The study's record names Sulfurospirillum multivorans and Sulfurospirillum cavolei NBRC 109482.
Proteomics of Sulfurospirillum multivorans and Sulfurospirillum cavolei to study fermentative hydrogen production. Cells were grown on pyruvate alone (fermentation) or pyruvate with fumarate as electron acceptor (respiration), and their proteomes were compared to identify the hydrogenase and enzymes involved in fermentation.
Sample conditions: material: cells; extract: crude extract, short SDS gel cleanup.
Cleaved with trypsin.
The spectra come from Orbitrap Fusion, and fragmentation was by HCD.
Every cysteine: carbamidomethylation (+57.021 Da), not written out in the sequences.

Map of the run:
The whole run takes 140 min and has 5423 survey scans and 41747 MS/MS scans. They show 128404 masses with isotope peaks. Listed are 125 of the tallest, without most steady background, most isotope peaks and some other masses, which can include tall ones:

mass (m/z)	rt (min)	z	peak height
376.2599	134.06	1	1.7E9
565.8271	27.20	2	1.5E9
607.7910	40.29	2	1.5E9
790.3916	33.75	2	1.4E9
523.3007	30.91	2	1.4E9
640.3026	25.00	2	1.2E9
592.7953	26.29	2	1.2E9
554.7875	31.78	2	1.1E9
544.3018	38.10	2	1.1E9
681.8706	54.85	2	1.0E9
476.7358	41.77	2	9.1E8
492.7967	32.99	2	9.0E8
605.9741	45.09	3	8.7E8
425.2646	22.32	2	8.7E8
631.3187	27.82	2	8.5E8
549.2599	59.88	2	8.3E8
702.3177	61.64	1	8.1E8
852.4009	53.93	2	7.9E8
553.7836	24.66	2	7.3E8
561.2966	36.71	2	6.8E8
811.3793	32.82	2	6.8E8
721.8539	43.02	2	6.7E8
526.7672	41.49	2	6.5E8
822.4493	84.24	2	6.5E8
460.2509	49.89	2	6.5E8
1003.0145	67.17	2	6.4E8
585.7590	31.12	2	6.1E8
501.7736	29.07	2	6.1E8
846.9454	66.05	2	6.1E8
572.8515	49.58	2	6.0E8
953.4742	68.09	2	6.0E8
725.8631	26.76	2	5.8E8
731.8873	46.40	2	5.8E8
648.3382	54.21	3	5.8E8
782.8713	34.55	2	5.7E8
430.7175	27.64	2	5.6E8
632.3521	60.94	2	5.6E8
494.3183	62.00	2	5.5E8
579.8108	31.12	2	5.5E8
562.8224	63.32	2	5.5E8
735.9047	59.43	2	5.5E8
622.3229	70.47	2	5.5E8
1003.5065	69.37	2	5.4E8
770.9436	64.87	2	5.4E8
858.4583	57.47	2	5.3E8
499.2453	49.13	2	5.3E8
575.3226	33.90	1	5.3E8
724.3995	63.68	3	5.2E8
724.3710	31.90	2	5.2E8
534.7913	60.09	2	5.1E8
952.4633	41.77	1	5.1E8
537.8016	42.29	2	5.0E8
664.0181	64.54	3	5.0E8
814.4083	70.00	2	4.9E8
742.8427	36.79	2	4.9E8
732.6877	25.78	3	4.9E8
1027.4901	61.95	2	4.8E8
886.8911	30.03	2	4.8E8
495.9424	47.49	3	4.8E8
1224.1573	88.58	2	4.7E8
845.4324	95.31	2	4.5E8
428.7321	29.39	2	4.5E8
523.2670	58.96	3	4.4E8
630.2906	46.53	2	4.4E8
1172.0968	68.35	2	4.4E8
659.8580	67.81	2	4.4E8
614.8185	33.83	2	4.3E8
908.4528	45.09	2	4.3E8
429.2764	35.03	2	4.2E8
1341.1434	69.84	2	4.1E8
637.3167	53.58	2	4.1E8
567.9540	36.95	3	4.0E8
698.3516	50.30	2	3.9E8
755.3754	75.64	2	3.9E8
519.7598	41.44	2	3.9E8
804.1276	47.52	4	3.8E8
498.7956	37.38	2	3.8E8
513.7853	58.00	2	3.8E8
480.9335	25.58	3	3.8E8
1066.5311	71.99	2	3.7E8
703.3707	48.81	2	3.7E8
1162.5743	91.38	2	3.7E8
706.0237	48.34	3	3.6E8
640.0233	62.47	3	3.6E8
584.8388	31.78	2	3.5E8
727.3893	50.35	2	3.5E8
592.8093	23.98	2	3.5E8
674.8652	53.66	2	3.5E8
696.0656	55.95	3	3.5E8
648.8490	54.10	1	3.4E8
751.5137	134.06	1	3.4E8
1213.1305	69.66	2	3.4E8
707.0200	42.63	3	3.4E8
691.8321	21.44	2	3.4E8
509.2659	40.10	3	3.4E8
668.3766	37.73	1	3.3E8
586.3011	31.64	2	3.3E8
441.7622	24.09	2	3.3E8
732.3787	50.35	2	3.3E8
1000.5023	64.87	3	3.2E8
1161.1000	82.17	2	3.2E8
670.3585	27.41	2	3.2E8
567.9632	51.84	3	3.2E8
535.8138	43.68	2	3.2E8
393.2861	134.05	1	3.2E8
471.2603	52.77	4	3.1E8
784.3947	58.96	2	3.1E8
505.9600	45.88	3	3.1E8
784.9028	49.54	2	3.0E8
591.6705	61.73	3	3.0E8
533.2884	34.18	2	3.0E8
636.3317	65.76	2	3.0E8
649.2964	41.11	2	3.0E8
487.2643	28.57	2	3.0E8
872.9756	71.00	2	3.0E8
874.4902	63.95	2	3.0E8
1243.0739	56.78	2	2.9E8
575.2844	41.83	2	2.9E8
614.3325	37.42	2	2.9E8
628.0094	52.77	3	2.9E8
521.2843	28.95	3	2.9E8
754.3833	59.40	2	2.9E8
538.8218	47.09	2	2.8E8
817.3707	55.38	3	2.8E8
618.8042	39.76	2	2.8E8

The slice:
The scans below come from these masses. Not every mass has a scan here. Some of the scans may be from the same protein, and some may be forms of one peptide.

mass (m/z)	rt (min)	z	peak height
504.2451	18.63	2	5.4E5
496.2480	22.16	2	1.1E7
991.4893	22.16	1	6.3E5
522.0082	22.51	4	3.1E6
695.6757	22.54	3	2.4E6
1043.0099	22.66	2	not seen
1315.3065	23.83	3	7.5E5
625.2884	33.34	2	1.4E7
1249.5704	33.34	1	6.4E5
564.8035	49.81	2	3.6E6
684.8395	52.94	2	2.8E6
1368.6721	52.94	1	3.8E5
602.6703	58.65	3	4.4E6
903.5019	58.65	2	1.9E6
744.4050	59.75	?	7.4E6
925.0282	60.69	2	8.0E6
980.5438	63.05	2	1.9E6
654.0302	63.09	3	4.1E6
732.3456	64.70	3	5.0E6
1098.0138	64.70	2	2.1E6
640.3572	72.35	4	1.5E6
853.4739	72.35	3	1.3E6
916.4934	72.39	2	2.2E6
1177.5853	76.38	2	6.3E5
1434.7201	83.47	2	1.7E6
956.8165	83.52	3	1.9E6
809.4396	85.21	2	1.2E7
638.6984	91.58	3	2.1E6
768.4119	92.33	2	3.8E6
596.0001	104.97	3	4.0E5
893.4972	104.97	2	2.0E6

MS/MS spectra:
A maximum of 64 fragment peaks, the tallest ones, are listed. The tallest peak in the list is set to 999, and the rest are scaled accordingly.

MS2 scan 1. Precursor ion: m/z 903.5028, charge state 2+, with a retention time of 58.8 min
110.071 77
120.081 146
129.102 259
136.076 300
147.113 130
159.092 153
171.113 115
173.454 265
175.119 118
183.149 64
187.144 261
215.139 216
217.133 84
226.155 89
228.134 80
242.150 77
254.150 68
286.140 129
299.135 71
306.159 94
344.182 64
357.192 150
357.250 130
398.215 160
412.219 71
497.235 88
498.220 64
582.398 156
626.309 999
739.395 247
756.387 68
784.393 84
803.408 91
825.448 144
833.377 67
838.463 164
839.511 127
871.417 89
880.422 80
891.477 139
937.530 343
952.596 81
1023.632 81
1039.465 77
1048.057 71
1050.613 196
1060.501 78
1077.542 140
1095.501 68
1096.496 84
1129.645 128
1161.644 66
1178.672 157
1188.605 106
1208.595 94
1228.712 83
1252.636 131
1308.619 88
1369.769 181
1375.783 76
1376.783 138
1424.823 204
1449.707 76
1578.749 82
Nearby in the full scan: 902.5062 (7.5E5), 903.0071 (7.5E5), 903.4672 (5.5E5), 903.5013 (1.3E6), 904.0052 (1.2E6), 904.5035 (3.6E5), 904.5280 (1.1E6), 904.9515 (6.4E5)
Top candidate: TLENGLQIVVIPMHNK [very high]
Peak annotations: 110.071 = immonium H; 129.102 = y_1-H2O+; 147.113 = y_1+; 187.144 = a_2+; 215.139 = b_2+; 344.182 = b_3+; 398.215 = y_3+; 497.235 = b_5-H2O+; 498.220 = b_5-NH3+; 626.309 = y_5+; 739.395 = y_6+; 756.387 = b_7+; 838.463 = y_7+; 937.530 = y_8+; 1050.613 = y_9+; 1161.644 = y_10-NH3+; 1178.672 = y_10+

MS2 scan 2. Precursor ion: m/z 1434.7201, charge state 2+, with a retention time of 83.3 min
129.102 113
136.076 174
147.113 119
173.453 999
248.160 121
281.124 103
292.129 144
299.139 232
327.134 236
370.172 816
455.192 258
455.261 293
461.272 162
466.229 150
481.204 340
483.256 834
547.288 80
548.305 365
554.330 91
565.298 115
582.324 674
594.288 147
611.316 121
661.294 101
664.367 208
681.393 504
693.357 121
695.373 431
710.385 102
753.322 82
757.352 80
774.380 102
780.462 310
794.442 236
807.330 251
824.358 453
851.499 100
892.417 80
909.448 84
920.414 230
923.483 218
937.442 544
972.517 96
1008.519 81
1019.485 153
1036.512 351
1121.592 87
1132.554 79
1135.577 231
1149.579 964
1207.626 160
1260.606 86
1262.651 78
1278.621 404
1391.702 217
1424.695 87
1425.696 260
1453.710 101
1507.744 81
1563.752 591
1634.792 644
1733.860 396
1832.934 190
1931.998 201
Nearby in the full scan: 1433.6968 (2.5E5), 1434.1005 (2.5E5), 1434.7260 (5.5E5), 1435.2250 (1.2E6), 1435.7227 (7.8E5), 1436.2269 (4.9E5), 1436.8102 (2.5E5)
Top candidate: YYQPSNAIVVVAGDIEPEEVFSNVTK [very high]
Peak annotations: 129.102 = y_1-H2O+; 136.076 = immonium Y; 147.113 = y_1+; 248.160 = y_2+; 292.129 = int. YQ; 299.139 = a_2+; 327.134 = b_2+; 370.172 = int. PSNA; 455.192 = b_3+; 461.272 = y_4+; 483.256 = int. PSNAI; 548.305 = y_5+; 582.324 = int. PSNAIV; 695.373 = y_6+; 753.322 = b_6+; 794.442 = y_7+; 807.330 = b_7-NH3+; 824.358 = b_7+; 909.448 = a_8+; 920.414 = b_8-NH3+; 923.483 = y_8+; 937.442 = b_8+; 1008.519 = a_9+; 1019.485 = b_9-NH3+; 1036.512 = b_9+; 1132.554 = y_10-NH3+; 1135.577 = b_10+; 1149.579 = y_10+; 1207.626 = y_23++; 1260.606 = y_11-H2O+; 1262.651 = y_24-H2O++; 1278.621 = y_11+; 1391.702 = y_12+; 1563.752 = y_14+; 1634.792 = y_15+; 1733.860 = y_16+; 1832.934 = y_17+; 1931.998 = y_18+

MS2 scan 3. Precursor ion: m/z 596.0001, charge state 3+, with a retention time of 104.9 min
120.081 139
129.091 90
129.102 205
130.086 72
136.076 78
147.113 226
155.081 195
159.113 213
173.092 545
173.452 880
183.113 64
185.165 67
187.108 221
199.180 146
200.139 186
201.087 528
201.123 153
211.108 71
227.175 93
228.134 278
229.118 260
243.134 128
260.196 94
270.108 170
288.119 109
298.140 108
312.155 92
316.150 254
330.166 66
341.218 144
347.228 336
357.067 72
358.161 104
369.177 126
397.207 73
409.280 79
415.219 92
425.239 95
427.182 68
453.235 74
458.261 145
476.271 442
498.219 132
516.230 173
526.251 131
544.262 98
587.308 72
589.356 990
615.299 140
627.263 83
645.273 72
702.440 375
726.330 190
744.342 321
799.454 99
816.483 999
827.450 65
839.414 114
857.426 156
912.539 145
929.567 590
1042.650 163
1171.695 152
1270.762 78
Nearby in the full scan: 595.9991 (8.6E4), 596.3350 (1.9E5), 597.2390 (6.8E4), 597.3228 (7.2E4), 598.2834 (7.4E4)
Top candidate: AESVEVEILNIIESLK [very high]
Peak annotations: 129.102 = y_1-H2O+; 130.086 = y_1-NH3+; 147.113 = y_1+; 159.113 = int. SV-CO; 173.092 = a_2+; 183.113 = int. SL-H2O; 187.108 = int. SV; 199.180 = int. IL-CO; 200.139 = int. LN-CO; 201.087 = b_2+; 201.123 = int. SL; 211.108 = int. VE-H2O; 227.175 = int. IL; 228.134 = int. LN; 229.118 = int. VE; 243.134 = int. EI; 260.196 = y_2+; 270.108 = b_3-H2O+; 288.119 = b_3+; 298.140 = int. ESV-H2O; 312.155 = int. IES-H2O; 316.150 = int. ESV; 330.166 = int. IES; 341.218 = int. ILN; 347.228 = y_3+; 358.161 = int. EVE; 369.177 = b_4-H2O+; 415.219 = int. SVEV; 458.261 = y_4-H2O+; 476.271 = y_4+; 498.219 = b_5-H2O+; 516.230 = b_5+; 589.356 = y_5+; 615.299 = b_6+; 702.440 = y_6+; 726.330 = b_7-H2O+; 744.342 = b_7+; 799.454 = y_7-NH3+; 816.483 = y_7+; 839.414 = b_8-H2O+; 857.426 = b_8+; 912.539 = y_8-NH3+; 929.567 = y_8+; 1042.650 = y_9+; 1171.695 = y_10+; 1270.762 = y_11+

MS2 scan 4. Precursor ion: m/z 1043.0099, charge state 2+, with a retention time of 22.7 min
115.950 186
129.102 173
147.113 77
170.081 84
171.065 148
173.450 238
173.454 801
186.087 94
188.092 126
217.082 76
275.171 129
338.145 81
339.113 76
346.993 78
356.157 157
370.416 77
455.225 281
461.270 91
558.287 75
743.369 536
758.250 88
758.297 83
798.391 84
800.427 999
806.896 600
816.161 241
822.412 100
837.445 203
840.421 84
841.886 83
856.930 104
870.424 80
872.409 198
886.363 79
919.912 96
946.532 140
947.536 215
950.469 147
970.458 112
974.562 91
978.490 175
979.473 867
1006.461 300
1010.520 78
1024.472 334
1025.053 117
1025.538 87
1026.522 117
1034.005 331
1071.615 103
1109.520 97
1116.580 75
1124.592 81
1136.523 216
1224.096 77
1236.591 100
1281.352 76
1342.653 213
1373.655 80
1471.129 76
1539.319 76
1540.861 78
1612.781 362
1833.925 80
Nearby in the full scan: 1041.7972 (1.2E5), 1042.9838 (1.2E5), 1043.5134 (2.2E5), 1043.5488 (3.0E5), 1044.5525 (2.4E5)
Top candidate: NATSVPAAHHQVEPQQDGAK [high]
Peak annotations: 129.102 = y_1-H2O+; 147.113 = y_1+; 186.087 = b_2+; 275.171 = y_3+; 356.157 = b_4-H2O+; 455.225 = b_5-H2O+; 743.369 = y_7+; 806.896 = y_15++; 872.409 = y_8+; 950.469 = y_18++; 1034.005 = prec-H2O++; 1236.591 = y_11+; 1342.653 = b_13+; 1373.655 = y_12+; 1612.781 = y_15+

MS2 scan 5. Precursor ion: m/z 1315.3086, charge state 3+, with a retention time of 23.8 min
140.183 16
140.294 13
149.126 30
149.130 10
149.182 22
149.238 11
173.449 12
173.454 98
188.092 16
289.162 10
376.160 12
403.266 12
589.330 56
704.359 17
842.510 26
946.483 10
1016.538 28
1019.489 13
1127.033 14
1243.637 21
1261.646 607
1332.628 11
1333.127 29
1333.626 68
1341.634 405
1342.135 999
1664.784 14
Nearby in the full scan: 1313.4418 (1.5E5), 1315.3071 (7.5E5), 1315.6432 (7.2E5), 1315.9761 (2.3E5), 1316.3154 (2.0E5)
Top candidate: unidentified

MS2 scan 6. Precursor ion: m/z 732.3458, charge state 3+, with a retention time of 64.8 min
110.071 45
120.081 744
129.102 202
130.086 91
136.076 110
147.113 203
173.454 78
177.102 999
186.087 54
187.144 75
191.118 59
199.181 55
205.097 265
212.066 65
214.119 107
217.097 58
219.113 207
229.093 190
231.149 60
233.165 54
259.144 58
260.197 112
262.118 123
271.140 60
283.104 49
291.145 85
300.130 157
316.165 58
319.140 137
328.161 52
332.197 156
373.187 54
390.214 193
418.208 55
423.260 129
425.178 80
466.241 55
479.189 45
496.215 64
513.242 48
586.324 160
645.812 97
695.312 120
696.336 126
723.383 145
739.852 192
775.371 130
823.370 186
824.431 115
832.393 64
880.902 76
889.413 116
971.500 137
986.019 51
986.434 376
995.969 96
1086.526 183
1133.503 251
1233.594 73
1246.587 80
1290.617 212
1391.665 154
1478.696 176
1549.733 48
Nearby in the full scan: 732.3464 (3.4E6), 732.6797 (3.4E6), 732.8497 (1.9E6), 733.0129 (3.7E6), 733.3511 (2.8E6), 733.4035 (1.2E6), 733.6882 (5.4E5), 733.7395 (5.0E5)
Top candidate: GFGGVNNASTGFDFTHYYIK [very high]
Peak annotations: 110.071 = immonium H; 120.081 = immonium F; 129.102 = y_1-H2O+; 130.086 = y_1-NH3+; 136.076 = immonium Y; 147.113 = y_1+; 177.102 = a_2+; 186.087 = int. NA; 205.097 = b_2+; 214.119 = int. VN; 229.093 = int. NN; 260.197 = y_2+; 262.118 = b_3+; 271.140 = int. GVN; 291.145 = a_4+; 300.130 = int. NNA; 319.140 = b_4+; 328.161 = int. VNN; 390.214 = a_5+; 418.208 = b_5+; 423.260 = y_3+; 586.324 = y_4+; 645.812 = y_10++; 696.336 = y_11++; 723.383 = y_5+; 739.852 = y_12++; 775.371 = y_13++; 824.431 = y_6+; 832.393 = y_14++; 880.902 = y_15-NH3++; 889.413 = y_15++; 971.500 = y_7+; 995.969 = y_18++; 1086.526 = y_8+; 1233.594 = y_9+; 1290.617 = y_10+; 1391.665 = y_11+; 1478.696 = y_12+; 1549.733 = y_13+

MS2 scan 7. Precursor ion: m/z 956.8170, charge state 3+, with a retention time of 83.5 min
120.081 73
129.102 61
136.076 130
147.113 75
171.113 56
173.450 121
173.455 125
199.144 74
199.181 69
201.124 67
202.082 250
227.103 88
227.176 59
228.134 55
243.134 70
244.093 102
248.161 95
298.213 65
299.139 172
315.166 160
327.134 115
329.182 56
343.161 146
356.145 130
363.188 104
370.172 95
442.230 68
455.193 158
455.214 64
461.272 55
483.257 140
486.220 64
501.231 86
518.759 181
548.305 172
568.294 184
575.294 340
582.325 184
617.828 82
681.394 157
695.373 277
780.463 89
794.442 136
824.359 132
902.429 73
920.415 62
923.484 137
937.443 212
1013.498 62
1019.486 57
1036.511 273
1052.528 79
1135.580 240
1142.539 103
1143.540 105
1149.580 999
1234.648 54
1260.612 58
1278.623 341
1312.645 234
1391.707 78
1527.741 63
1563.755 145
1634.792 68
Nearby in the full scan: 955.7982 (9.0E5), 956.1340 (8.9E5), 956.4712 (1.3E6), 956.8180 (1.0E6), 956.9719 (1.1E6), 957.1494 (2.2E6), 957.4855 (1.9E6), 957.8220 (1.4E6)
The same neutral mass as scan 2, at another charge and at about the same time. The peaks in common include that scan's y_6+, y_7+, y_8+, y_10+, y_11+, y_12+, y_14+ and y_15+.
Top candidate: YYQPSNAIVVVAGDIEPEEVFSNVTK [very high]
Peak annotations: 120.081 = immonium F; 129.102 = y_1-H2O+; 136.076 = immonium Y; 147.113 = y_1+; 171.113 = int. VA; 199.144 = int. VV; 201.124 = int. VT; 227.103 = int. EP; 228.134 = int. VAG; 243.134 = int. IE; 244.093 = int. AGD; 248.161 = y_2+; 298.213 = int. VVV; 299.139 = a_2+; 327.134 = b_2+; 343.161 = int. VAGD; 356.145 = int. EPE; 370.172 = int. PSNA; 455.193 = b_3+; 455.214 = int. DIEP; 461.272 = y_4+; 483.257 = int. PSNAI; 548.305 = y_5+; 575.294 = y_10++; 582.325 = int. PSNAIV; 695.373 = y_6+; 794.442 = y_7+; 824.359 = b_7+; 920.415 = b_8-NH3+; 923.484 = y_8+; 937.443 = b_8+; 1019.486 = b_9-NH3+; 1036.511 = b_9+; 1052.528 = y_9+; 1135.580 = b_10+; 1149.580 = y_10+; 1234.648 = b_11+; 1260.612 = y_11-H2O+; 1278.623 = y_11+; 1391.707 = y_12+; 1563.755 = y_14+; 1634.792 = y_15+
Further peaks fit a co-eluting peptide: SNLADVGIEFEQFVSEK [z=2] - 202.082 = b_2+; 315.166 = b_3+; 363.188 = y_3+; 501.231 = b_5+; 1013.498 = y_8+; 1142.539 = y_9+; 1312.645 = y_11+

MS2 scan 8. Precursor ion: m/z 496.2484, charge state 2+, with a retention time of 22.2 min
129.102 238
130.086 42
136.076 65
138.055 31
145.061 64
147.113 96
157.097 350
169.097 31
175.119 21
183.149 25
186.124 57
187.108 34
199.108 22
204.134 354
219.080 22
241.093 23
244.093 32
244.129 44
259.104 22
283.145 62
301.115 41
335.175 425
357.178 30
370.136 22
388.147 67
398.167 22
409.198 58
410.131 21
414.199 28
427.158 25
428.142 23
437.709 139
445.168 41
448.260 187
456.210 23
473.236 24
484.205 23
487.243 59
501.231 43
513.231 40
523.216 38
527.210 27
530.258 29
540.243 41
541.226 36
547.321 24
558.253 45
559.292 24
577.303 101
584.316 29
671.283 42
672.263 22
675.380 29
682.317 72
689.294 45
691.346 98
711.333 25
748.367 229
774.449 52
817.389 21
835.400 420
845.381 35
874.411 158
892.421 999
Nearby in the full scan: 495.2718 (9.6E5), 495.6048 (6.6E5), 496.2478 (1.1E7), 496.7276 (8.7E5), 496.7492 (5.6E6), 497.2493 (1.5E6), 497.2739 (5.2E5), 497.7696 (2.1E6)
Top candidate: VGSGNEIMGK [very high]
Peak annotations: 129.102 = a_2+; 130.086 = y_1-NH3+; 145.061 = int. GS; 147.113 = y_1+; 157.097 = b_2+; 186.124 = y_2-H2O+; 187.108 = y_2-NH3+; 204.134 = y_2+; 241.093 = int. SGN-H2O; 244.093 = int. NE; 244.129 = b_3+; 259.104 = int. SGN; 301.115 = int. GNE; 335.175 = y_3+; 357.178 = int. NEI; 388.147 = int. SGNE; 398.167 = b_5-NH3+; 409.198 = y_8-H2O++; 414.199 = int. GNEI; 437.709 = y_9-H2O++; 448.260 = y_4+; 487.243 = prec-H2O++; 527.210 = b_6-NH3+; 559.292 = y_5-H2O+; 577.303 = y_5+; 691.346 = y_6+; 748.367 = y_7+; 817.389 = y_8-H2O+; 835.400 = y_8+; 845.381 = b_9+; 874.411 = y_9-H2O+; 892.421 = y_9+

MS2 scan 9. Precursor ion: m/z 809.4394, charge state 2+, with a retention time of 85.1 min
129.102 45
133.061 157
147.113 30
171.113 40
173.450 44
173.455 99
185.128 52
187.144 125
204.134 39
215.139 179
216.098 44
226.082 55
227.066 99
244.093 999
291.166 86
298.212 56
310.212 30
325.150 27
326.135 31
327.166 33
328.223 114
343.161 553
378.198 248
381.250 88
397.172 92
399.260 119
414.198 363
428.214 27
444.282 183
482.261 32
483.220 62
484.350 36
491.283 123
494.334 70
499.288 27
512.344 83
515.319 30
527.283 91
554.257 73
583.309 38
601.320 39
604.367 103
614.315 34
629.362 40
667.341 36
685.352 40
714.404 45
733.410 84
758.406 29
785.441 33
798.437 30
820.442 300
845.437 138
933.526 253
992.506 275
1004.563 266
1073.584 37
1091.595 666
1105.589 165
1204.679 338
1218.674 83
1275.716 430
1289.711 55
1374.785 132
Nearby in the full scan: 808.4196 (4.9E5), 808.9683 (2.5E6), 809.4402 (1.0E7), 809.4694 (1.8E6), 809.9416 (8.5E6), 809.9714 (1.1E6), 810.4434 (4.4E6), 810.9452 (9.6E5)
Top candidate: DQVALSALSELLSSGK [very high]
Peak annotations: 129.102 = y_1-H2O+; 147.113 = y_1+; 171.113 = int. VA; 185.128 = int. AL; 204.134 = y_2+; 216.098 = a_2+; 226.082 = b_2-H2O+; 227.066 = b_2-NH3+; 244.093 = b_2+; 291.166 = y_3+; 325.150 = b_3-H2O+; 326.135 = b_3-NH3+; 343.161 = b_3+; 378.198 = y_4+; 397.172 = b_4-NH3+; 414.198 = b_4+; 491.283 = y_5+; 499.288 = a_5+; 527.283 = b_5+; 604.367 = y_6+; 614.315 = b_6+; 629.362 = y_13-H2O++; 667.341 = b_7-H2O+; 685.352 = b_7+; 733.410 = y_7+; 798.437 = b_8+; 820.442 = y_8+; 933.526 = y_9+; 1004.563 = y_10+; 1073.584 = y_11-H2O+; 1091.595 = y_11+; 1204.679 = y_12+; 1275.716 = y_13+; 1374.785 = y_14+
Further peaks fit a co-eluting peptide: TLLALIFSENAPSLK [z=2] - 215.139 = b_2+; 328.223 = b_3+; 399.260 = b_4+; 444.282 = y_4+; 512.344 = b_5+; 515.319 = y_5+; 758.406 = y_7+; 845.437 = y_8+; 992.506 = y_9+; 1105.589 = y_10+; 1218.674 = y_11+; 1289.711 = y_12+

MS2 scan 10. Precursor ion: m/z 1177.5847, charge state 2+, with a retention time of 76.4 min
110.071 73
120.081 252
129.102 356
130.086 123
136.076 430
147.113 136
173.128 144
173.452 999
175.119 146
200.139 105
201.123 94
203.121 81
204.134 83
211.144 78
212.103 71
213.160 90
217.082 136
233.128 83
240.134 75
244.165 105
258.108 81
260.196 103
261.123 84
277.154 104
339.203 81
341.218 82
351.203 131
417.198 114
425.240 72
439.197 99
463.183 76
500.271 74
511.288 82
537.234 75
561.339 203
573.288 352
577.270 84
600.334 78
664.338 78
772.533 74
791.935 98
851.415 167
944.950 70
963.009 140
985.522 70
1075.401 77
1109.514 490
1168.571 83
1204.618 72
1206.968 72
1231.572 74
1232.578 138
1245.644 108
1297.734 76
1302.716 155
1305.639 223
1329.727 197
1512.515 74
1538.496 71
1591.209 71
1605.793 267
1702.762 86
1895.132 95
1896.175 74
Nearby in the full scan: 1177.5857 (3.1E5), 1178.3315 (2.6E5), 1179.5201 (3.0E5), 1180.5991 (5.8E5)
Top candidate: LFNNAFTYHPYHWTPIGFK picked at isotope +1 [moderate]
Peak annotations: 110.071 = immonium H; 120.081 = immonium F; 129.102 = y_1-H2O+; 130.086 = y_1-NH3+; 136.076 = immonium Y; 147.113 = y_1+; 277.154 = y_2-NH3+; 351.203 = y_3+; 561.339 = y_5+; 985.522 = y_8+; 1168.571 = prec-NH3++; 1245.644 = y_10+

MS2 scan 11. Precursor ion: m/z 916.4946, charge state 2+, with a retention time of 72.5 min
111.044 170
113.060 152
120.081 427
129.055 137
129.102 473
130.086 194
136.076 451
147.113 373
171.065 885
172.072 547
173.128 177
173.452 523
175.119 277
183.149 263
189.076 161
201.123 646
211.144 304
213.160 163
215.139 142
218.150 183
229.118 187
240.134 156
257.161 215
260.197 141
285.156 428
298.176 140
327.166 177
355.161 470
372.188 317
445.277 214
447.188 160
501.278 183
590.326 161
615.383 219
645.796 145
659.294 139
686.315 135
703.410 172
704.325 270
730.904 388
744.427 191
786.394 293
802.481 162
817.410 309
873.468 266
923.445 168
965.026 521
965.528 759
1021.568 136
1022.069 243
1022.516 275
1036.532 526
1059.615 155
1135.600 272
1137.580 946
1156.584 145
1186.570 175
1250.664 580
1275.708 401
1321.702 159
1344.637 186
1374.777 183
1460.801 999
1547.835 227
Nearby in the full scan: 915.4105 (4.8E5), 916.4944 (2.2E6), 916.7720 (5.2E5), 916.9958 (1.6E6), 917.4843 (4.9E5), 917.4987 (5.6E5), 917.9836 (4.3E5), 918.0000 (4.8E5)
Top candidate: GNISPLLTYEEGINALK [very high]
Peak annotations: 129.102 = y_1-H2O+; 130.086 = y_1-NH3+; 136.076 = immonium Y; 147.113 = y_1+; 172.072 = b_2+; 257.161 = a_3+; 260.197 = y_2+; 285.156 = b_3+; 298.176 = int. ISP; 355.161 = b_4-NH3+; 372.188 = b_4+; 445.277 = y_4+; 615.383 = y_6+; 730.904 = y_13++; 744.427 = y_7+; 873.468 = y_8+; 1036.532 = y_9+; 1137.580 = y_10+; 1250.664 = y_11+; 1460.801 = y_13+; 1547.835 = y_14+

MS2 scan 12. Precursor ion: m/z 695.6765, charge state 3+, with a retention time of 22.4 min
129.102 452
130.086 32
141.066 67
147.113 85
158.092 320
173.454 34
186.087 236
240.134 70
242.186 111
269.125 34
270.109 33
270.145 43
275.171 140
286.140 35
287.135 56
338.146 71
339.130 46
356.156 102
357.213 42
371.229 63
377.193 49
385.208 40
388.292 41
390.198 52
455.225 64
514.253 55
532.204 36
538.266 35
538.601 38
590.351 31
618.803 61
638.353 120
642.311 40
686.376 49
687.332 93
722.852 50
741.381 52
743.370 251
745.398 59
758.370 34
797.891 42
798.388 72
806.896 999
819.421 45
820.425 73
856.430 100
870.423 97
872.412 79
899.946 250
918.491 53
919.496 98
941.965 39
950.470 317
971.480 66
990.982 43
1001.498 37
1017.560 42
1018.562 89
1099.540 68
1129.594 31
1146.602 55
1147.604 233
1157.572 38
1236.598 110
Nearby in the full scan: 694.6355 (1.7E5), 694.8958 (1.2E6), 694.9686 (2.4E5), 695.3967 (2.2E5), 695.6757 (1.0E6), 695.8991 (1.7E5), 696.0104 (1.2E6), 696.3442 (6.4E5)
The same neutral mass as scan 4, in a different charge state and at about the same time. Recurring here: scan 4's b_2+, y_1+, y_3+, y_7+, y_8+, y_11+, y_15++ and y_18++.
Top candidate: NATSVPAAHHQVEPQQDGAK [very high]
Peak annotations: 129.102 = y_1-H2O+; 130.086 = y_1-NH3+; 147.113 = y_1+; 158.092 = a_2+; 186.087 = b_2+; 240.134 = int. PAA; 269.125 = b_3-H2O+; 270.109 = b_3-NH3+; 275.171 = y_3+; 287.135 = b_3+; 356.156 = b_4-H2O+; 377.193 = int. PAAH; 385.208 = int. TSVP; 390.198 = y_4+; 455.225 = b_5-H2O+; 514.253 = int. PAAHH; 618.803 = y_11++; 642.311 = int. PAAHHQ; 687.332 = y_12++; 722.852 = y_13++; 743.370 = y_7+; 758.370 = y_14++; 797.891 = y_15-H2O++; 798.388 = y_15-NH3++; 806.896 = y_15++; 856.430 = y_16++; 872.412 = y_8+; 899.946 = y_17++; 941.965 = y_18-NH3++; 950.470 = y_18++; 971.480 = y_9+; 1099.540 = y_10+; 1236.598 = y_11+
Further peaks fit a co-eluting peptide: IKEVVNDSDLKK [z=2] - 242.186 = b_2+; 371.229 = b_3+; 388.292 = y_3+; 590.351 = y_5+; 819.421 = y_7+; 918.491 = y_8+; 1017.560 = y_9+; 1146.602 = y_10+

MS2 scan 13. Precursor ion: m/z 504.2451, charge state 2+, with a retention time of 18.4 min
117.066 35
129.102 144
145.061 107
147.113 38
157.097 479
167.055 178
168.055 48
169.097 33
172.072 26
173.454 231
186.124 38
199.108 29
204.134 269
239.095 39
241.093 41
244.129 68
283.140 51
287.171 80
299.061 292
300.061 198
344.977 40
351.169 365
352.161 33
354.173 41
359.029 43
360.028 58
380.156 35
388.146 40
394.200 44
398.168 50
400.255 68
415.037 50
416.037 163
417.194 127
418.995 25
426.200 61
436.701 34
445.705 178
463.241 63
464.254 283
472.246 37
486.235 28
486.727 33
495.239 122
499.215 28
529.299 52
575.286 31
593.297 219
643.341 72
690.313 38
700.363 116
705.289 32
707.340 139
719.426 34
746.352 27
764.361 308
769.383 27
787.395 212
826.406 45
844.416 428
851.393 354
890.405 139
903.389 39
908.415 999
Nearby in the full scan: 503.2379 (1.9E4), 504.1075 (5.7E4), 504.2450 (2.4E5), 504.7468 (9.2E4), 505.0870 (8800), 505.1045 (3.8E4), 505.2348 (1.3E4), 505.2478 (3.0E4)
Compared with scan 8, the neutral mass is about 15.99 Da heavier. The peaks in common include that scan's b_2+, b_3+, y_1+ and y_2+. Shifted by that mass: that scan's y_3+ to 351.169, y_4+ to 464.254, y_5+ to 593.297, y_6+ to 707.340, y_7+ to 764.361.
Top candidate: VGSGNEIM[+15.9949]GK [very high]
Peak annotations: 117.066 = int. GS-CO; 129.102 = a_2+; 145.061 = int. GS; 147.113 = y_1+; 157.097 = b_2+; 172.072 = int. GN; 186.124 = y_2-H2O+; 204.134 = y_2+; 244.129 = b_3+; 283.140 = b_4-H2O+; 287.171 = y_3-CH4SO+; 351.169 = y_3+; 354.173 = y_6++; 388.146 = int. SGNE; 394.200 = y_8-CH4SO++; 398.168 = b_5-NH3+; 400.255 = y_4-CH4SO+; 417.194 = y_8-H2O++; 426.200 = y_8++; 445.705 = y_9-H2O++; 464.254 = y_4+; 472.246 = prec-CH4SO++; 495.239 = prec-H2O++; 529.299 = y_5-CH4SO+; 575.286 = y_5-H2O+; 593.297 = y_5+; 643.341 = y_6-CH4SO+; 690.313 = y_6-NH3+; 700.363 = y_7-CH4SO+; 707.340 = y_6+; 746.352 = y_7-H2O+; 764.361 = y_7+; 787.395 = y_8-CH4SO+; 844.416 = y_9-CH4SO+; 851.393 = y_8+; 890.405 = y_9-H2O+; 908.415 = y_9+

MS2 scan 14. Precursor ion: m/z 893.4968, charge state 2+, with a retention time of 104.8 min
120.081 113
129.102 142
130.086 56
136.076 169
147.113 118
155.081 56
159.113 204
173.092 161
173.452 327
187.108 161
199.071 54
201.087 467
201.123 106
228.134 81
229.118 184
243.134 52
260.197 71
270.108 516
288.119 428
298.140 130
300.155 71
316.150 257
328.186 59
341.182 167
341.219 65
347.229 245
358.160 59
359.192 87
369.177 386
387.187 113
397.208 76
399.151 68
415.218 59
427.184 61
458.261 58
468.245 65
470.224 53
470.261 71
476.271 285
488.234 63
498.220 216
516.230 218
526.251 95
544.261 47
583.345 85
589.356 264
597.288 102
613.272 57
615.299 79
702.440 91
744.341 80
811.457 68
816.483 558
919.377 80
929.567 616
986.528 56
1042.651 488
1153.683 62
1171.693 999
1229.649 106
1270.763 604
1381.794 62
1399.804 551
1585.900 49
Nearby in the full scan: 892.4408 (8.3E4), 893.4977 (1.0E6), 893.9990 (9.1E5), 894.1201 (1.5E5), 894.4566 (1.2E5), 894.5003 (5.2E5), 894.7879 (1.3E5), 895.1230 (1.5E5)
Same neutral mass as scan 3, in a different charge state and at about the same time. The peaks in common include that scan's y_4+, y_5+, y_6+, y_7+, y_8+, y_9+, y_10+ and y_11+.
Top candidate: AESVEVEILNIIESLK [very high]
Peak annotations: 129.102 = y_1-H2O+; 130.086 = y_1-NH3+; 147.113 = y_1+; 159.113 = int. SV-CO; 173.092 = a_2+; 187.108 = int. SV; 201.087 = b_2+; 201.123 = int. SL; 228.134 = int. LN; 229.118 = int. VE; 243.134 = int. EI; 260.197 = y_2+; 270.108 = b_3-H2O+; 288.119 = b_3+; 298.140 = int. ESV-H2O; 316.150 = int. ESV; 328.186 = int. VEV; 341.219 = int. ILN; 347.229 = y_3+; 358.160 = int. EVE; 359.192 = a_4+; 369.177 = b_4-H2O+; 387.187 = b_4+; 415.218 = int. SVEV; 458.261 = y_4-H2O+; 470.261 = int. EILN; 476.271 = y_4+; 488.234 = a_5+; 498.220 = b_5-H2O+; 516.230 = b_5+; 589.356 = y_5+; 597.288 = b_6-H2O+; 615.299 = b_6+; 702.440 = y_6+; 744.341 = b_7+; 816.483 = y_7+; 929.567 = y_8+; 1042.651 = y_9+; 1153.683 = y_10-H2O+; 1171.693 = y_10+; 1270.763 = y_11+; 1381.794 = y_12-H2O+; 1399.804 = y_12+; 1585.900 = y_14+

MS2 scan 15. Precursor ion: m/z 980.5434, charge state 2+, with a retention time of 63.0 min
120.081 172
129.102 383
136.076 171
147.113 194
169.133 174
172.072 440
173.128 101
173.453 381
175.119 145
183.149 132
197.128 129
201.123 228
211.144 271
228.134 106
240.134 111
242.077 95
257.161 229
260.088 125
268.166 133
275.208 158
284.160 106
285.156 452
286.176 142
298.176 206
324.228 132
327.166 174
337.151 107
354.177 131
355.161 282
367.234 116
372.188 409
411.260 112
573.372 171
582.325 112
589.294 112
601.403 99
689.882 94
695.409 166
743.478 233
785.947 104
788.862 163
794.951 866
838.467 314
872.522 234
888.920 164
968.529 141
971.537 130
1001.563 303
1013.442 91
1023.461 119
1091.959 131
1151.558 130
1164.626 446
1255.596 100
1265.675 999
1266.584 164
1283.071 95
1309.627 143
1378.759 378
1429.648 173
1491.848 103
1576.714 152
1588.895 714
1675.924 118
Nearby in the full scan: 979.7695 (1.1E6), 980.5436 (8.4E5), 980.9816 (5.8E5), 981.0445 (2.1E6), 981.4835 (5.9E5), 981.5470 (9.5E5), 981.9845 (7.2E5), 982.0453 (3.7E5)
Relative to scan 11, the neutral mass is about 128.10 Da heavier. Shared peaks include scan 11's b_2+, b_3+, b_4+ and y_1+. Shifted by that mass: that scan's y_4+ to 573.372 (y_5+ here), y_6+ to 743.478 (y_7+ here), y_7+ to 872.522 (y_8+ here), y_8+ to 1001.563 (y_9+ here), y_9+ to 1164.626 (y_10+ here).
Top candidate: GNISPLLTYEEGINALKK [very high]
Peak annotations: 129.102 = y_1-H2O+; 136.076 = immonium Y; 147.113 = y_1+; 172.072 = b_2+; 173.128 = int. IS-CO; 183.149 = int. PL-CO; 201.123 = int. IS; 211.144 = int. PL; 228.134 = int. NI; 257.161 = a_3+; 275.208 = y_2+; 285.156 = b_3+; 298.176 = int. ISP; 324.228 = int. PLL; 354.177 = b_4-H2O+; 355.161 = b_4-NH3+; 372.188 = b_4+; 411.260 = int. ISPL; 573.372 = y_5+; 582.325 = b_6+; 689.882 = y_12++; 695.409 = b_7+; 743.478 = y_7+; 785.947 = y_14-H2O++; 794.951 = y_14++; 838.467 = y_15++; 872.522 = y_8+; 971.537 = prec-H2O++; 1001.563 = y_9+; 1164.626 = y_10+; 1265.675 = y_11+; 1378.759 = y_12+; 1491.848 = y_13+; 1588.895 = y_14+; 1675.924 = y_15+

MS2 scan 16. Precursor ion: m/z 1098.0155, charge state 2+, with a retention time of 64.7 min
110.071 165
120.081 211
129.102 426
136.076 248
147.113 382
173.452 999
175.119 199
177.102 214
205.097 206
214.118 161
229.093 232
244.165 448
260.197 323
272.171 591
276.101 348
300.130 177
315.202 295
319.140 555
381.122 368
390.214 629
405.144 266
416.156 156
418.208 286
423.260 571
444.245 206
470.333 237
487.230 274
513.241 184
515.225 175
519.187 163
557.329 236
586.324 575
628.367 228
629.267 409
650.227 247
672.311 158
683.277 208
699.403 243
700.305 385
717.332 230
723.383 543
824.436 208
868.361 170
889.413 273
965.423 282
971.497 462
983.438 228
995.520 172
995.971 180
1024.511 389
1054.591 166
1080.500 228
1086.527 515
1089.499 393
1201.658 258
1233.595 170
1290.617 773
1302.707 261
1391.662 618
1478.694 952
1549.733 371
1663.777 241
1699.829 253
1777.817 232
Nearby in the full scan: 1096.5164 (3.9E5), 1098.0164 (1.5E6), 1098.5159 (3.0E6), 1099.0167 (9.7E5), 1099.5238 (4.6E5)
Same neutral mass as scan 6, in a different charge state and at about the same time. Shared peaks include scan 6's y_8+, y_9+, y_10+, y_11+, y_12+, y_13+, y_15++ and y_18++.
Top candidate: GFGGVNNASTGFDFTHYYIK [very high]
Peak annotations: 110.071 = immonium H; 120.081 = immonium F; 129.102 = y_1-H2O+; 136.076 = immonium Y; 147.113 = y_1+; 177.102 = a_2+; 205.097 = b_2+; 214.118 = int. VN; 229.093 = int. NN; 260.197 = y_2+; 300.130 = int. NNA; 319.140 = b_4+; 390.214 = a_5+; 418.208 = b_5+; 423.260 = y_3+; 515.225 = b_6-NH3+; 586.324 = y_4+; 629.267 = b_7-NH3+; 700.305 = b_8-NH3+; 717.332 = b_8+; 723.383 = y_5+; 824.436 = y_6+; 889.413 = y_15++; 971.497 = y_7+; 995.971 = y_18++; 1086.527 = y_8+; 1089.499 = prec-NH3++; 1233.595 = y_9+; 1290.617 = y_10+; 1391.662 = y_11+; 1478.694 = y_12+; 1549.733 = y_13+; 1663.777 = y_14+; 1777.817 = y_15+

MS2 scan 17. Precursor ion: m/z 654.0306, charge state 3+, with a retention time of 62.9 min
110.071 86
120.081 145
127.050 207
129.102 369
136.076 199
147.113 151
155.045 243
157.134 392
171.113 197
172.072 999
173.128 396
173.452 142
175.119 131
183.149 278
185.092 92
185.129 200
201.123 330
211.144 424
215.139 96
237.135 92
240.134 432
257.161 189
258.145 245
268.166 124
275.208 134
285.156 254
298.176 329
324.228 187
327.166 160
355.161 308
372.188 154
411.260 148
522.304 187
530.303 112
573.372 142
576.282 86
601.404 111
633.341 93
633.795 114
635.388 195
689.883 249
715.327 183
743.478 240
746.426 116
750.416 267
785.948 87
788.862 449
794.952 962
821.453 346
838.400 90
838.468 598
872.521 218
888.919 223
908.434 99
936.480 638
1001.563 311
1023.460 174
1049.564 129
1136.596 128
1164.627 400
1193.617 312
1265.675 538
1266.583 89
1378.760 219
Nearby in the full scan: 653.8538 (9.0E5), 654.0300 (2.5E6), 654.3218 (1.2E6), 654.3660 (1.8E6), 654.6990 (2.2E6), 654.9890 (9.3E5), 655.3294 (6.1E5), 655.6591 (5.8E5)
The same neutral mass as scan 15, at another charge and at about the same time. Shared peaks include scan 15's y_8+, y_9+, y_10+, y_11+, y_12+, y_12++, y_14++ and y_15++.
Top candidate: GNISPLLTYEEGINALKK [very high]
Peak annotations: 129.102 = y_1-H2O+; 136.076 = immonium Y; 147.113 = y_1+; 155.045 = b_2-NH3+; 157.134 = int. AL-CO; 171.113 = int. GI; 172.072 = b_2+; 173.128 = int. IS-CO; 183.149 = int. PL-CO; 185.092 = int. SP; 185.129 = int. AL; 201.123 = int. IS; 211.144 = int. PL; 215.139 = int. LT; 257.161 = a_3+; 275.208 = y_2+; 285.156 = b_3+; 298.176 = int. ISP; 324.228 = int. PLL; 355.161 = b_4-NH3+; 372.188 = b_4+; 411.260 = int. ISPL; 573.372 = y_5+; 633.341 = y_11++; 689.883 = y_12++; 743.478 = y_7+; 746.426 = y_13++; 785.948 = y_14-H2O++; 794.952 = y_14++; 838.468 = y_15++; 872.521 = y_8+; 1001.563 = y_9+; 1164.627 = y_10+; 1265.675 = y_11+; 1378.760 = y_12+

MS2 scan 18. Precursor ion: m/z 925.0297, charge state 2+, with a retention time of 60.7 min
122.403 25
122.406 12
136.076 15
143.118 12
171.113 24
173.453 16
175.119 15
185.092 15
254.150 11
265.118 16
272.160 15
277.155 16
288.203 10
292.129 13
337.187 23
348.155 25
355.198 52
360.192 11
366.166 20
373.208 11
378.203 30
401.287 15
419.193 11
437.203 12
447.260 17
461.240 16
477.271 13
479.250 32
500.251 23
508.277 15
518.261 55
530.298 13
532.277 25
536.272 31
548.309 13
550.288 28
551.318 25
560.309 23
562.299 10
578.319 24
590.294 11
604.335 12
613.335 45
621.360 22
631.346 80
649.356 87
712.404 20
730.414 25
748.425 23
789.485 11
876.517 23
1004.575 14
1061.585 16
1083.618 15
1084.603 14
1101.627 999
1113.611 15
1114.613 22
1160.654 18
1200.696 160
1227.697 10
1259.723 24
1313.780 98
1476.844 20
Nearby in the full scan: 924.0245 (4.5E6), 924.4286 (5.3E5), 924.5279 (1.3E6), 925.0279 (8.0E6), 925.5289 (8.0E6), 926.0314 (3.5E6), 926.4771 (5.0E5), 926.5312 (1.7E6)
Top candidate: AVTTYLVPQSSTTVILR [very high]
Peak annotations: 136.076 = immonium Y; 143.118 = a_2+; 171.113 = b_2+; 175.119 = y_1+; 254.150 = b_3-H2O+; 265.118 = int. TY; 272.160 = b_3+; 277.155 = int. YL; 288.203 = y_2+; 348.155 = int. TTY-H2O; 355.198 = b_4-H2O+; 360.192 = int. TYL-H2O; 366.166 = int. TTY; 373.208 = b_4+; 378.203 = int. TYL; 401.287 = y_3+; 477.271 = int. TYLV; 479.250 = int. TTYL; 508.277 = a_5+; 518.261 = b_5-H2O+; 536.272 = b_5+; 551.318 = y_10++; 621.360 = a_6+; 631.346 = b_6-H2O+; 649.356 = b_6+; 730.414 = b_7-H2O+; 748.425 = b_7+; 789.485 = y_7+; 876.517 = y_8+; 1004.575 = y_9+; 1083.618 = y_10-H2O+; 1084.603 = y_10-NH3+; 1101.627 = y_10+; 1200.696 = y_11+; 1313.780 = y_12+; 1476.844 = y_13+
Further peaks fit a co-eluting peptide: SGFAGGIVVDATKVEALSK [z=2] - 292.129 = b_3+; 590.294 = b_7+; 1061.585 = y_10+; 1160.654 = y_11+; 1259.723 = y_12+

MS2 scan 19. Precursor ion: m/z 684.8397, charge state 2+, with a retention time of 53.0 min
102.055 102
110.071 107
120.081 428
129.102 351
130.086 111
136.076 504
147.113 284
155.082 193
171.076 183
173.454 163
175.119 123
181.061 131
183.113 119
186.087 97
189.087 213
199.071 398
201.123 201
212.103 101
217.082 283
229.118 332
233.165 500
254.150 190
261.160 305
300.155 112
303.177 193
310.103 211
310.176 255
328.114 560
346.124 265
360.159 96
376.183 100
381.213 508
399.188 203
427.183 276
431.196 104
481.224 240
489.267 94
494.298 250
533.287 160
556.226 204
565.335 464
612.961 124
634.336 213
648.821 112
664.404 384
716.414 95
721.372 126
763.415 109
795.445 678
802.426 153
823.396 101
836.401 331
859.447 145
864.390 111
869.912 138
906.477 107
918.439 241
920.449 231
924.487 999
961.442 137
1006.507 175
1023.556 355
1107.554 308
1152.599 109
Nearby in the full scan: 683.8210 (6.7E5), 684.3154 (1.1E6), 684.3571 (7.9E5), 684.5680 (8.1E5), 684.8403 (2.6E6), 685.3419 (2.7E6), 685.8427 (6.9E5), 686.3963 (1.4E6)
Top candidate: ESEVEMVAIAYK [very high]
Peak annotations: 102.055 = a_1+; 129.102 = y_1-H2O+; 130.086 = y_1-NH3+; 136.076 = immonium Y; 147.113 = y_1+; 189.087 = a_2+; 199.071 = b_2-H2O+; 201.123 = int. EV-CO; 217.082 = b_2+; 229.118 = int. EV; 310.176 = y_2+; 328.114 = b_3-H2O+; 346.124 = b_3+; 360.159 = int. VEM; 381.213 = y_3+; 427.183 = b_4-H2O+; 431.196 = int. EMVA; 494.298 = y_4+; 556.226 = b_5-H2O+; 565.335 = y_5+; 664.404 = y_6+; 795.445 = y_7+; 906.477 = y_8-H2O+; 924.487 = y_8+; 1023.556 = y_9+; 1152.599 = y_10+

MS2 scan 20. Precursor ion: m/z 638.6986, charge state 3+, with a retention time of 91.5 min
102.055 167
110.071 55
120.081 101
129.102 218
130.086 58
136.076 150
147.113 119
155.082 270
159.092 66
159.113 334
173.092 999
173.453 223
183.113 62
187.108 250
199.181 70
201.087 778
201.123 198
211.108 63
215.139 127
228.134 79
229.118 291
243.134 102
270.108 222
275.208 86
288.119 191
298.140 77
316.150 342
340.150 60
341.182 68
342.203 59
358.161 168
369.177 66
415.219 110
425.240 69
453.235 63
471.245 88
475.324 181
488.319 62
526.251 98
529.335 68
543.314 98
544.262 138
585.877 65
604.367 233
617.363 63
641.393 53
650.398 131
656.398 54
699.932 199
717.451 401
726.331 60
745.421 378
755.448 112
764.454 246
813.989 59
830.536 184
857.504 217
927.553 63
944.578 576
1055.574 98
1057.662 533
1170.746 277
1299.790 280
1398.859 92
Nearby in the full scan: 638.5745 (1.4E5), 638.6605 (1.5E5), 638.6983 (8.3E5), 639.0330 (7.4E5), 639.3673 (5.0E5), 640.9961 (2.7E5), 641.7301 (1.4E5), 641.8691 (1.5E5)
Compared with scan 14, the neutral mass is about 128.09 Da heavier. Recurring here: that scan's b_2+, b_3+ and y_1+. Moved by the same mass: scan 14's y_3+ to 475.324 (y_4+ here), y_4+ to 604.367 (y_5+ here), y_5+ to 717.451 (y_6+ here), y_6+ to 830.536 (y_7+ here), y_7+ to 944.578 (y_8+ here).
Top candidate: AESVEVEILNIIESLKK [very high]
Peak annotations: 102.055 = immonium E; 129.102 = y_1-H2O+; 130.086 = y_1-NH3+; 147.113 = y_1+; 159.113 = int. SV-CO; 173.092 = a_2+; 183.113 = int. SL-H2O; 187.108 = int. SV; 201.087 = b_2+; 201.123 = int. SL; 211.108 = int. VE-H2O; 215.139 = int. EI-CO; 228.134 = int. LN; 229.118 = int. VE; 243.134 = int. EI; 270.108 = b_3-H2O+; 275.208 = y_2+; 288.119 = b_3+; 298.140 = int. ESV-H2O; 316.150 = int. ESV; 340.150 = int. EVE-H2O; 342.203 = int. VEI; 358.161 = int. EVE; 369.177 = b_4-H2O+; 415.219 = int. SVEV; 471.245 = int. EVEI; 475.324 = y_4+; 529.335 = y_9++; 585.877 = y_10++; 604.367 = y_5+; 641.393 = y_11-H2O++; 650.398 = y_11++; 699.932 = y_12++; 717.451 = y_6+; 726.331 = b_7-H2O+; 755.448 = y_13-H2O++; 764.454 = y_13++; 813.989 = y_14++; 830.536 = y_7+; 857.504 = y_15++; 927.553 = y_8-NH3+; 944.578 = y_8+; 1057.662 = y_9+; 1170.746 = y_10+; 1299.790 = y_11+; 1398.859 = y_12+

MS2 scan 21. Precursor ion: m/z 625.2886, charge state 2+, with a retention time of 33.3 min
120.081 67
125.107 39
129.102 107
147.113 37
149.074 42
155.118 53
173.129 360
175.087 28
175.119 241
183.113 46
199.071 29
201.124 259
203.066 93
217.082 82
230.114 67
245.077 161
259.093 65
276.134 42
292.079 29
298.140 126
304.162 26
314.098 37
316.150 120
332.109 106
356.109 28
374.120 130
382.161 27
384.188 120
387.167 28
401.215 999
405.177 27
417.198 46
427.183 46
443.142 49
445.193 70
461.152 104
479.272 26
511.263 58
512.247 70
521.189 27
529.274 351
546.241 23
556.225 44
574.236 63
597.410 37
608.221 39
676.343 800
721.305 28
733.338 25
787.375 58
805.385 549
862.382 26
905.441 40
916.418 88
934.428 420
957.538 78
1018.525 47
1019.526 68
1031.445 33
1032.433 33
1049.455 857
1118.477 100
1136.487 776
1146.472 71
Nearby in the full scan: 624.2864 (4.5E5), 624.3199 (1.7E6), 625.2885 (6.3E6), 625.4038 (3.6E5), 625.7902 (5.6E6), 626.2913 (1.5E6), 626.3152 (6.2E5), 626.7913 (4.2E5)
Top candidate: LSDEEFQPER [very high]
Peak annotations: 120.081 = immonium F; 173.129 = a_2+; 175.119 = y_1+; 183.113 = b_2-H2O+; 201.124 = b_2+; 203.066 = int. SD; 217.082 = int. DE-CO; 245.077 = int. DE; 259.093 = int. EE; 276.134 = int. FQ; 298.140 = b_3-H2O+; 304.162 = y_2+; 314.098 = int. SDE-H2O; 316.150 = b_3+; 332.109 = int. SDE; 356.109 = int. DEE-H2O; 374.120 = int. DEE; 384.188 = y_3-NH3+; 387.167 = int. EFQ-H2O; 401.215 = y_3+; 405.177 = int. EFQ; 417.198 = a_4+; 427.183 = b_4-H2O+; 445.193 = b_4+; 461.152 = int. SDEE; 511.263 = y_4-H2O+; 512.247 = y_4-NH3+; 521.189 = int. DEEF; 529.274 = y_4+; 546.241 = a_5+; 556.225 = b_5-H2O+; 574.236 = b_5+; 676.343 = y_5+; 721.305 = b_6+; 787.375 = y_6-H2O+; 805.385 = y_6+; 916.418 = y_7-H2O+; 934.428 = y_7+; 1031.445 = y_8-H2O+; 1032.433 = y_8-NH3+; 1049.455 = y_8+; 1118.477 = y_9-H2O+; 1136.487 = y_9+

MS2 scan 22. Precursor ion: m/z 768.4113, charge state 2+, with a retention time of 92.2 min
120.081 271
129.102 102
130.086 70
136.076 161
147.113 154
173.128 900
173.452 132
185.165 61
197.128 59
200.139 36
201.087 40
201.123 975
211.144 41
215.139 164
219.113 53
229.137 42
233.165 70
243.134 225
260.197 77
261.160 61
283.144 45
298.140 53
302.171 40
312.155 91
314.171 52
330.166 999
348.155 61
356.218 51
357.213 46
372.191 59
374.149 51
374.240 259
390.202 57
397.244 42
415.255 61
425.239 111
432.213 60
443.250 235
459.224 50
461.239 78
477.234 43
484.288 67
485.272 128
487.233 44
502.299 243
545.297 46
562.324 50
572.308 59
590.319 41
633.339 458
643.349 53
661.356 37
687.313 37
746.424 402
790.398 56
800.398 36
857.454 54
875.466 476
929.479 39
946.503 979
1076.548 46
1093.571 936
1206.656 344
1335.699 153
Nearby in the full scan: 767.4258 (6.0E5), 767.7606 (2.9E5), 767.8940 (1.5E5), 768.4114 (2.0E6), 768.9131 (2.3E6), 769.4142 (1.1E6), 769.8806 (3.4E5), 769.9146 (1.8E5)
Top candidate: SLELFAELMQNLK [very high]
Peak annotations: 120.081 = immonium F; 129.102 = y_1-H2O+; 130.086 = y_1-NH3+; 147.113 = y_1+; 173.128 = a_2+; 201.087 = int. AE; 201.123 = b_2+; 215.139 = int. LE-CO; 219.113 = int. FA; 233.165 = int. LF-CO; 243.134 = int. LE; 260.197 = y_2+; 261.160 = int. LF; 302.171 = a_3+; 312.155 = b_3-H2O+; 314.171 = int. AEL; 330.166 = b_3+; 348.155 = int. FAE; 356.218 = int. LEL; 357.213 = y_3-NH3+; 372.191 = int. ELF-H2O; 374.149 = int. MQN; 374.240 = y_3+; 390.202 = int. ELF; 415.255 = a_4+; 425.239 = b_4-H2O+; 443.250 = b_4+; 461.239 = int. ELFA; 484.288 = y_4-H2O+; 485.272 = y_4-NH3+; 487.233 = int. LMQN; 502.299 = y_4+; 562.324 = a_5+; 572.308 = b_5-H2O+; 590.319 = b_5+; 633.339 = y_5+; 643.349 = b_6-H2O+; 661.356 = b_6+; 746.424 = y_6+; 790.398 = b_7+; 857.454 = y_7-H2O+; 875.466 = y_7+; 929.479 = y_8-NH3+; 946.503 = y_8+; 1076.548 = y_9-NH3+; 1093.571 = y_9+; 1206.656 = y_10+; 1335.699 = y_11+

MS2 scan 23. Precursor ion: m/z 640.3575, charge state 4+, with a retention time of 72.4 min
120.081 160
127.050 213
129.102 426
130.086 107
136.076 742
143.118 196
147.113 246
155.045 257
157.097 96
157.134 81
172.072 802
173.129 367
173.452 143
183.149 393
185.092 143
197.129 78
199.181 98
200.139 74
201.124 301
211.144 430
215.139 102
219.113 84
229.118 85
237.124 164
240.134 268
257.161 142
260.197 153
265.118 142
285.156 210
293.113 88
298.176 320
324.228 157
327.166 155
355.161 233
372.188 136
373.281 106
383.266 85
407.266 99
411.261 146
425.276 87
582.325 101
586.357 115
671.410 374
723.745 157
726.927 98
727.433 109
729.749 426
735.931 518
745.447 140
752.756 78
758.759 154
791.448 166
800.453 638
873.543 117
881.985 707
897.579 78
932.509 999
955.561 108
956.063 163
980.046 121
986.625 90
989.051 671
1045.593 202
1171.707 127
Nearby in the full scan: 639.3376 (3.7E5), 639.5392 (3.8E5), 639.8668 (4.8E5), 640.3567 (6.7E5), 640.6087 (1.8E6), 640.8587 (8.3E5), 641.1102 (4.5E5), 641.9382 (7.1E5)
Compared with scan 15, the neutral mass is about 598.33 Da heavier. Shared peaks include that scan's b_2+, b_3+, b_4+, b_6+ and y_1+. Shifted by that mass, divided by the ion's charge: that scan's y_2+ to 873.543 (y_7+ here), y_5+ to 1171.707 (y_10+ here), y_12++ to 989.051 (y_17++ here).
Top candidate: GNISPLLTYEEGINALKKEDIIK [very high]
Peak annotations: 129.102 = y_1-H2O+; 130.086 = y_1-NH3+; 136.076 = immonium Y; 147.113 = y_1+; 155.045 = b_2-NH3+; 157.097 = int. SP-CO; 172.072 = b_2+; 173.129 = int. IS-CO; 183.149 = int. PL-CO; 185.092 = int. SP; 197.129 = int. LT-H2O; 201.124 = int. IS; 211.144 = int. PL; 215.139 = int. LT; 229.118 = int. DI; 237.124 = int. TY-CO; 257.161 = a_3+; 260.197 = y_2+; 265.118 = int. TY; 285.156 = b_3+; 293.113 = int. YE; 298.176 = int. ISP; 324.228 = int. PLL; 355.161 = b_4-NH3+; 372.188 = b_4+; 373.281 = y_3+; 411.261 = int. ISPL; 425.276 = int. PLLT; 582.325 = b_6+; 586.357 = y_10++; 671.410 = y_12++; 726.927 = y_13-H2O++; 727.433 = y_6-H2O+; 729.749 = y_19+++; 735.931 = y_13++; 745.447 = y_6+; 758.759 = y_20+++; 791.448 = y_14-H2O++; 800.453 = y_14++; 873.543 = y_7+; 881.985 = y_15++; 932.509 = y_16++; 980.046 = y_17-H2O++; 986.625 = y_8+; 989.051 = y_17++; 1045.593 = y_18++; 1171.707 = y_10+

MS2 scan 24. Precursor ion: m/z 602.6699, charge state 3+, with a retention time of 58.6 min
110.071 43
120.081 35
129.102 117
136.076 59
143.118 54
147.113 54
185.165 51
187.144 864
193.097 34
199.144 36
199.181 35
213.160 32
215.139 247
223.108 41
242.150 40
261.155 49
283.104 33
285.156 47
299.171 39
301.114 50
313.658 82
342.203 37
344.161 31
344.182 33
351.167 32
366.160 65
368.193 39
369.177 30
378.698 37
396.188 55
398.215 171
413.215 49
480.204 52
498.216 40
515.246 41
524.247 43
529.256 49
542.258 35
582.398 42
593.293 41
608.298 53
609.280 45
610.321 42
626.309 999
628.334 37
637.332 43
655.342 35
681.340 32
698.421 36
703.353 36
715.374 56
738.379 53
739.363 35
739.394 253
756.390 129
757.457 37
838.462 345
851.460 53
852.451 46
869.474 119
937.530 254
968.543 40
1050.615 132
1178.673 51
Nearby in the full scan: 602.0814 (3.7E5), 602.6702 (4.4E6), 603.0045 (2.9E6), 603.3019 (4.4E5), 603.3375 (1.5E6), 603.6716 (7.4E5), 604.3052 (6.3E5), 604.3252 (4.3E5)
The same neutral mass as scan 1, at another charge and at about the same time. Recurring here: scan 1's y_1+, y_3+, y_5+, y_6+, y_7+, y_8+, y_9+ and y_10+.
Top candidate: TLENGLQIVVIPMHNK [very high]
Peak annotations: 110.071 = immonium H; 129.102 = y_1-H2O+; 147.113 = y_1+; 185.165 = int. IV-CO; 187.144 = a_2+; 199.144 = int. VV; 213.160 = int. IV; 215.139 = b_2+; 242.150 = int. LQ; 261.155 = y_2+; 283.104 = int. ENG-H2O; 285.156 = int. NGL; 299.171 = int. GLQ; 301.114 = int. ENG; 313.658 = y_5++; 344.182 = b_3+; 366.160 = int. PMH; 398.215 = y_3+; 413.215 = int. NGLQ; 480.204 = int. PMHN; 498.216 = b_5-NH3+; 515.246 = b_5+; 529.256 = y_4+; 609.280 = y_5-NH3+; 610.321 = b_6-H2O+; 626.309 = y_5+; 628.334 = b_6+; 738.379 = b_7-H2O+; 739.363 = b_7-NH3+; 739.394 = y_6+; 756.390 = b_7+; 838.462 = y_7+; 851.460 = b_8-H2O+; 852.451 = b_8-NH3+; 869.474 = b_8+; 937.530 = y_8+; 968.543 = b_9+; 1050.615 = y_9+; 1178.673 = y_10+

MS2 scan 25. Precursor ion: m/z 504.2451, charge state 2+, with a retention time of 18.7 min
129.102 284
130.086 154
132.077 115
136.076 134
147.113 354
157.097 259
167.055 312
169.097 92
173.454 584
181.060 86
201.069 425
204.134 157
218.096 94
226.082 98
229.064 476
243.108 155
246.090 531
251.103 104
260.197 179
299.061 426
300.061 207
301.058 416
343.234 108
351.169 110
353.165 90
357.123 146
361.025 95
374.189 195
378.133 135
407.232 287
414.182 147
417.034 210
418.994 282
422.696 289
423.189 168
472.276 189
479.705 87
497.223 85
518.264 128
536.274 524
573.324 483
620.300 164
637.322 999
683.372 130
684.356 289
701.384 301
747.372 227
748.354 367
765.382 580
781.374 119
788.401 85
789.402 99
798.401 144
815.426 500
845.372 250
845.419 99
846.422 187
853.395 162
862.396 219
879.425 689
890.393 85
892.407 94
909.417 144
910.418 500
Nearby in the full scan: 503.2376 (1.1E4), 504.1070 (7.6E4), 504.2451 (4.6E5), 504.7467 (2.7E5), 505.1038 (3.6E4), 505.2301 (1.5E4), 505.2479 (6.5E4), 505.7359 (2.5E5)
The same precursor as scan 13 and at about the same time. Shared peaks include scan 13's b_2+, y_1+, y_2+ and y_3+.
Top candidate: VGSGNEIM[+15.9949]GK [high]
Peak annotations: 129.102 = a_2+; 130.086 = y_1-NH3+; 147.113 = y_1+; 157.097 = b_2+; 204.134 = y_2+; 351.169 = y_3+; 890.393 = y_9-H2O+

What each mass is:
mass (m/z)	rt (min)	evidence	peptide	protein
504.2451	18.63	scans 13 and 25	VGSGNEIM[+15.9949]GK	Zinc protease (A0AA86ANK6)
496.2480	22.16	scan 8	VGSGNEIMGK	Zinc protease (A0AA86ANK6)
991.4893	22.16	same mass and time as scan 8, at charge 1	VGSGNEIMGK	Zinc protease (A0AA86ANK6)
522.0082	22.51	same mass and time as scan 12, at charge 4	NATSVPAAHHQVEPQQDGAK	Zinc protease (A0AA86ANK6)
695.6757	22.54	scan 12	NATSVPAAHHQVEPQQDGAK	Zinc protease (A0AA86ANK6)
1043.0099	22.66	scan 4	NATSVPAAHHQVEPQQDGAK	Zinc protease (A0AA86ANK6)
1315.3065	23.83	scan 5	not assigned	-
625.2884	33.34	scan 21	LSDEEFQPER	Zinc protease (A0AA86ANK6)
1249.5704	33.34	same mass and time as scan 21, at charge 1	LSDEEFQPER	Zinc protease (A0AA86ANK6)
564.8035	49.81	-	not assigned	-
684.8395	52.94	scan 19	ESEVEMVAIAYK	Zinc protease (A0AA86ANK6)
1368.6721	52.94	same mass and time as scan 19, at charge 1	ESEVEMVAIAYK	Zinc protease (A0AA86ANK6)
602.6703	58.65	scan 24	TLENGLQIVVIPMHNK	Zinc protease (A0AA86ANK6)
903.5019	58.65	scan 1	TLENGLQIVVIPMHNK	Zinc protease (A0AA86ANK6)
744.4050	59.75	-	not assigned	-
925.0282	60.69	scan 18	AVTTYLVPQSSTTVILR	Zinc protease (A0AA86ANK6)
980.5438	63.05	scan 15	GNISPLLTYEEGINALKK	Zinc protease (A0AA86ANK6)
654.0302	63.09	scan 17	GNISPLLTYEEGINALKK	Zinc protease (A0AA86ANK6)
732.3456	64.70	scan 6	GFGGVNNASTGFDFTHYYIK	Zinc protease (A0AA86ANK6)
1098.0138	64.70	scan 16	GFGGVNNASTGFDFTHYYIK	Zinc protease (A0AA86ANK6)
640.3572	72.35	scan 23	GNISPLLTYEEGINALKKEDIIK	Zinc protease (A0AA86ANK6)
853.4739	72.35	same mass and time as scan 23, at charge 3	GNISPLLTYEEGINALKKEDIIK	Zinc protease (A0AA86ANK6)
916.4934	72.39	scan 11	GNISPLLTYEEGINALK	Zinc protease (A0AA86ANK6)
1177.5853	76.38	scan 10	LFNNAFTYHPYHWTPIGFK picked at isotope +1 (uncertain)	Zinc protease (A0AA86ANK6), if the peptide is right
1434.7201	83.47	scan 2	YYQPSNAIVVVAGDIEPEEVFSNVTK	Zinc protease (A0AA86ANK6)
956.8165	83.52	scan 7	YYQPSNAIVVVAGDIEPEEVFSNVTK	Zinc protease (A0AA86ANK6)
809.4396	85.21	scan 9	DQVALSALSELLSSGK	Zinc protease (A0AA86ANK6)
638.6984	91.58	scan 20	AESVEVEILNIIESLKK	Zinc protease (A0AA86ANK6)
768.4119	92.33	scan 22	SLELFAELMQNLK	Zinc protease (A0AA86ANK6)
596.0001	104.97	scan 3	AESVEVEILNIIESLK	Zinc protease (A0AA86ANK6)
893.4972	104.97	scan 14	AESVEVEILNIIESLK	Zinc protease (A0AA86ANK6)

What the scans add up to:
- Scans 1, 2, 3, 4, 6, 7, 8, 9, 11, 12, 13, 14, 15, 16, 17, 18, 19, 20, 21, 22, 23, 24 and 25: 15 peptides of Zinc protease (SMUL_1471, A0AA86ANK6). These scans cover residues 26-41, 53-62, 91-110, 119-141, 200-225, 232-251, 258-269, 277-292, 335-351 and 391-430 of its 433 residues. Scan 10 may belong here too.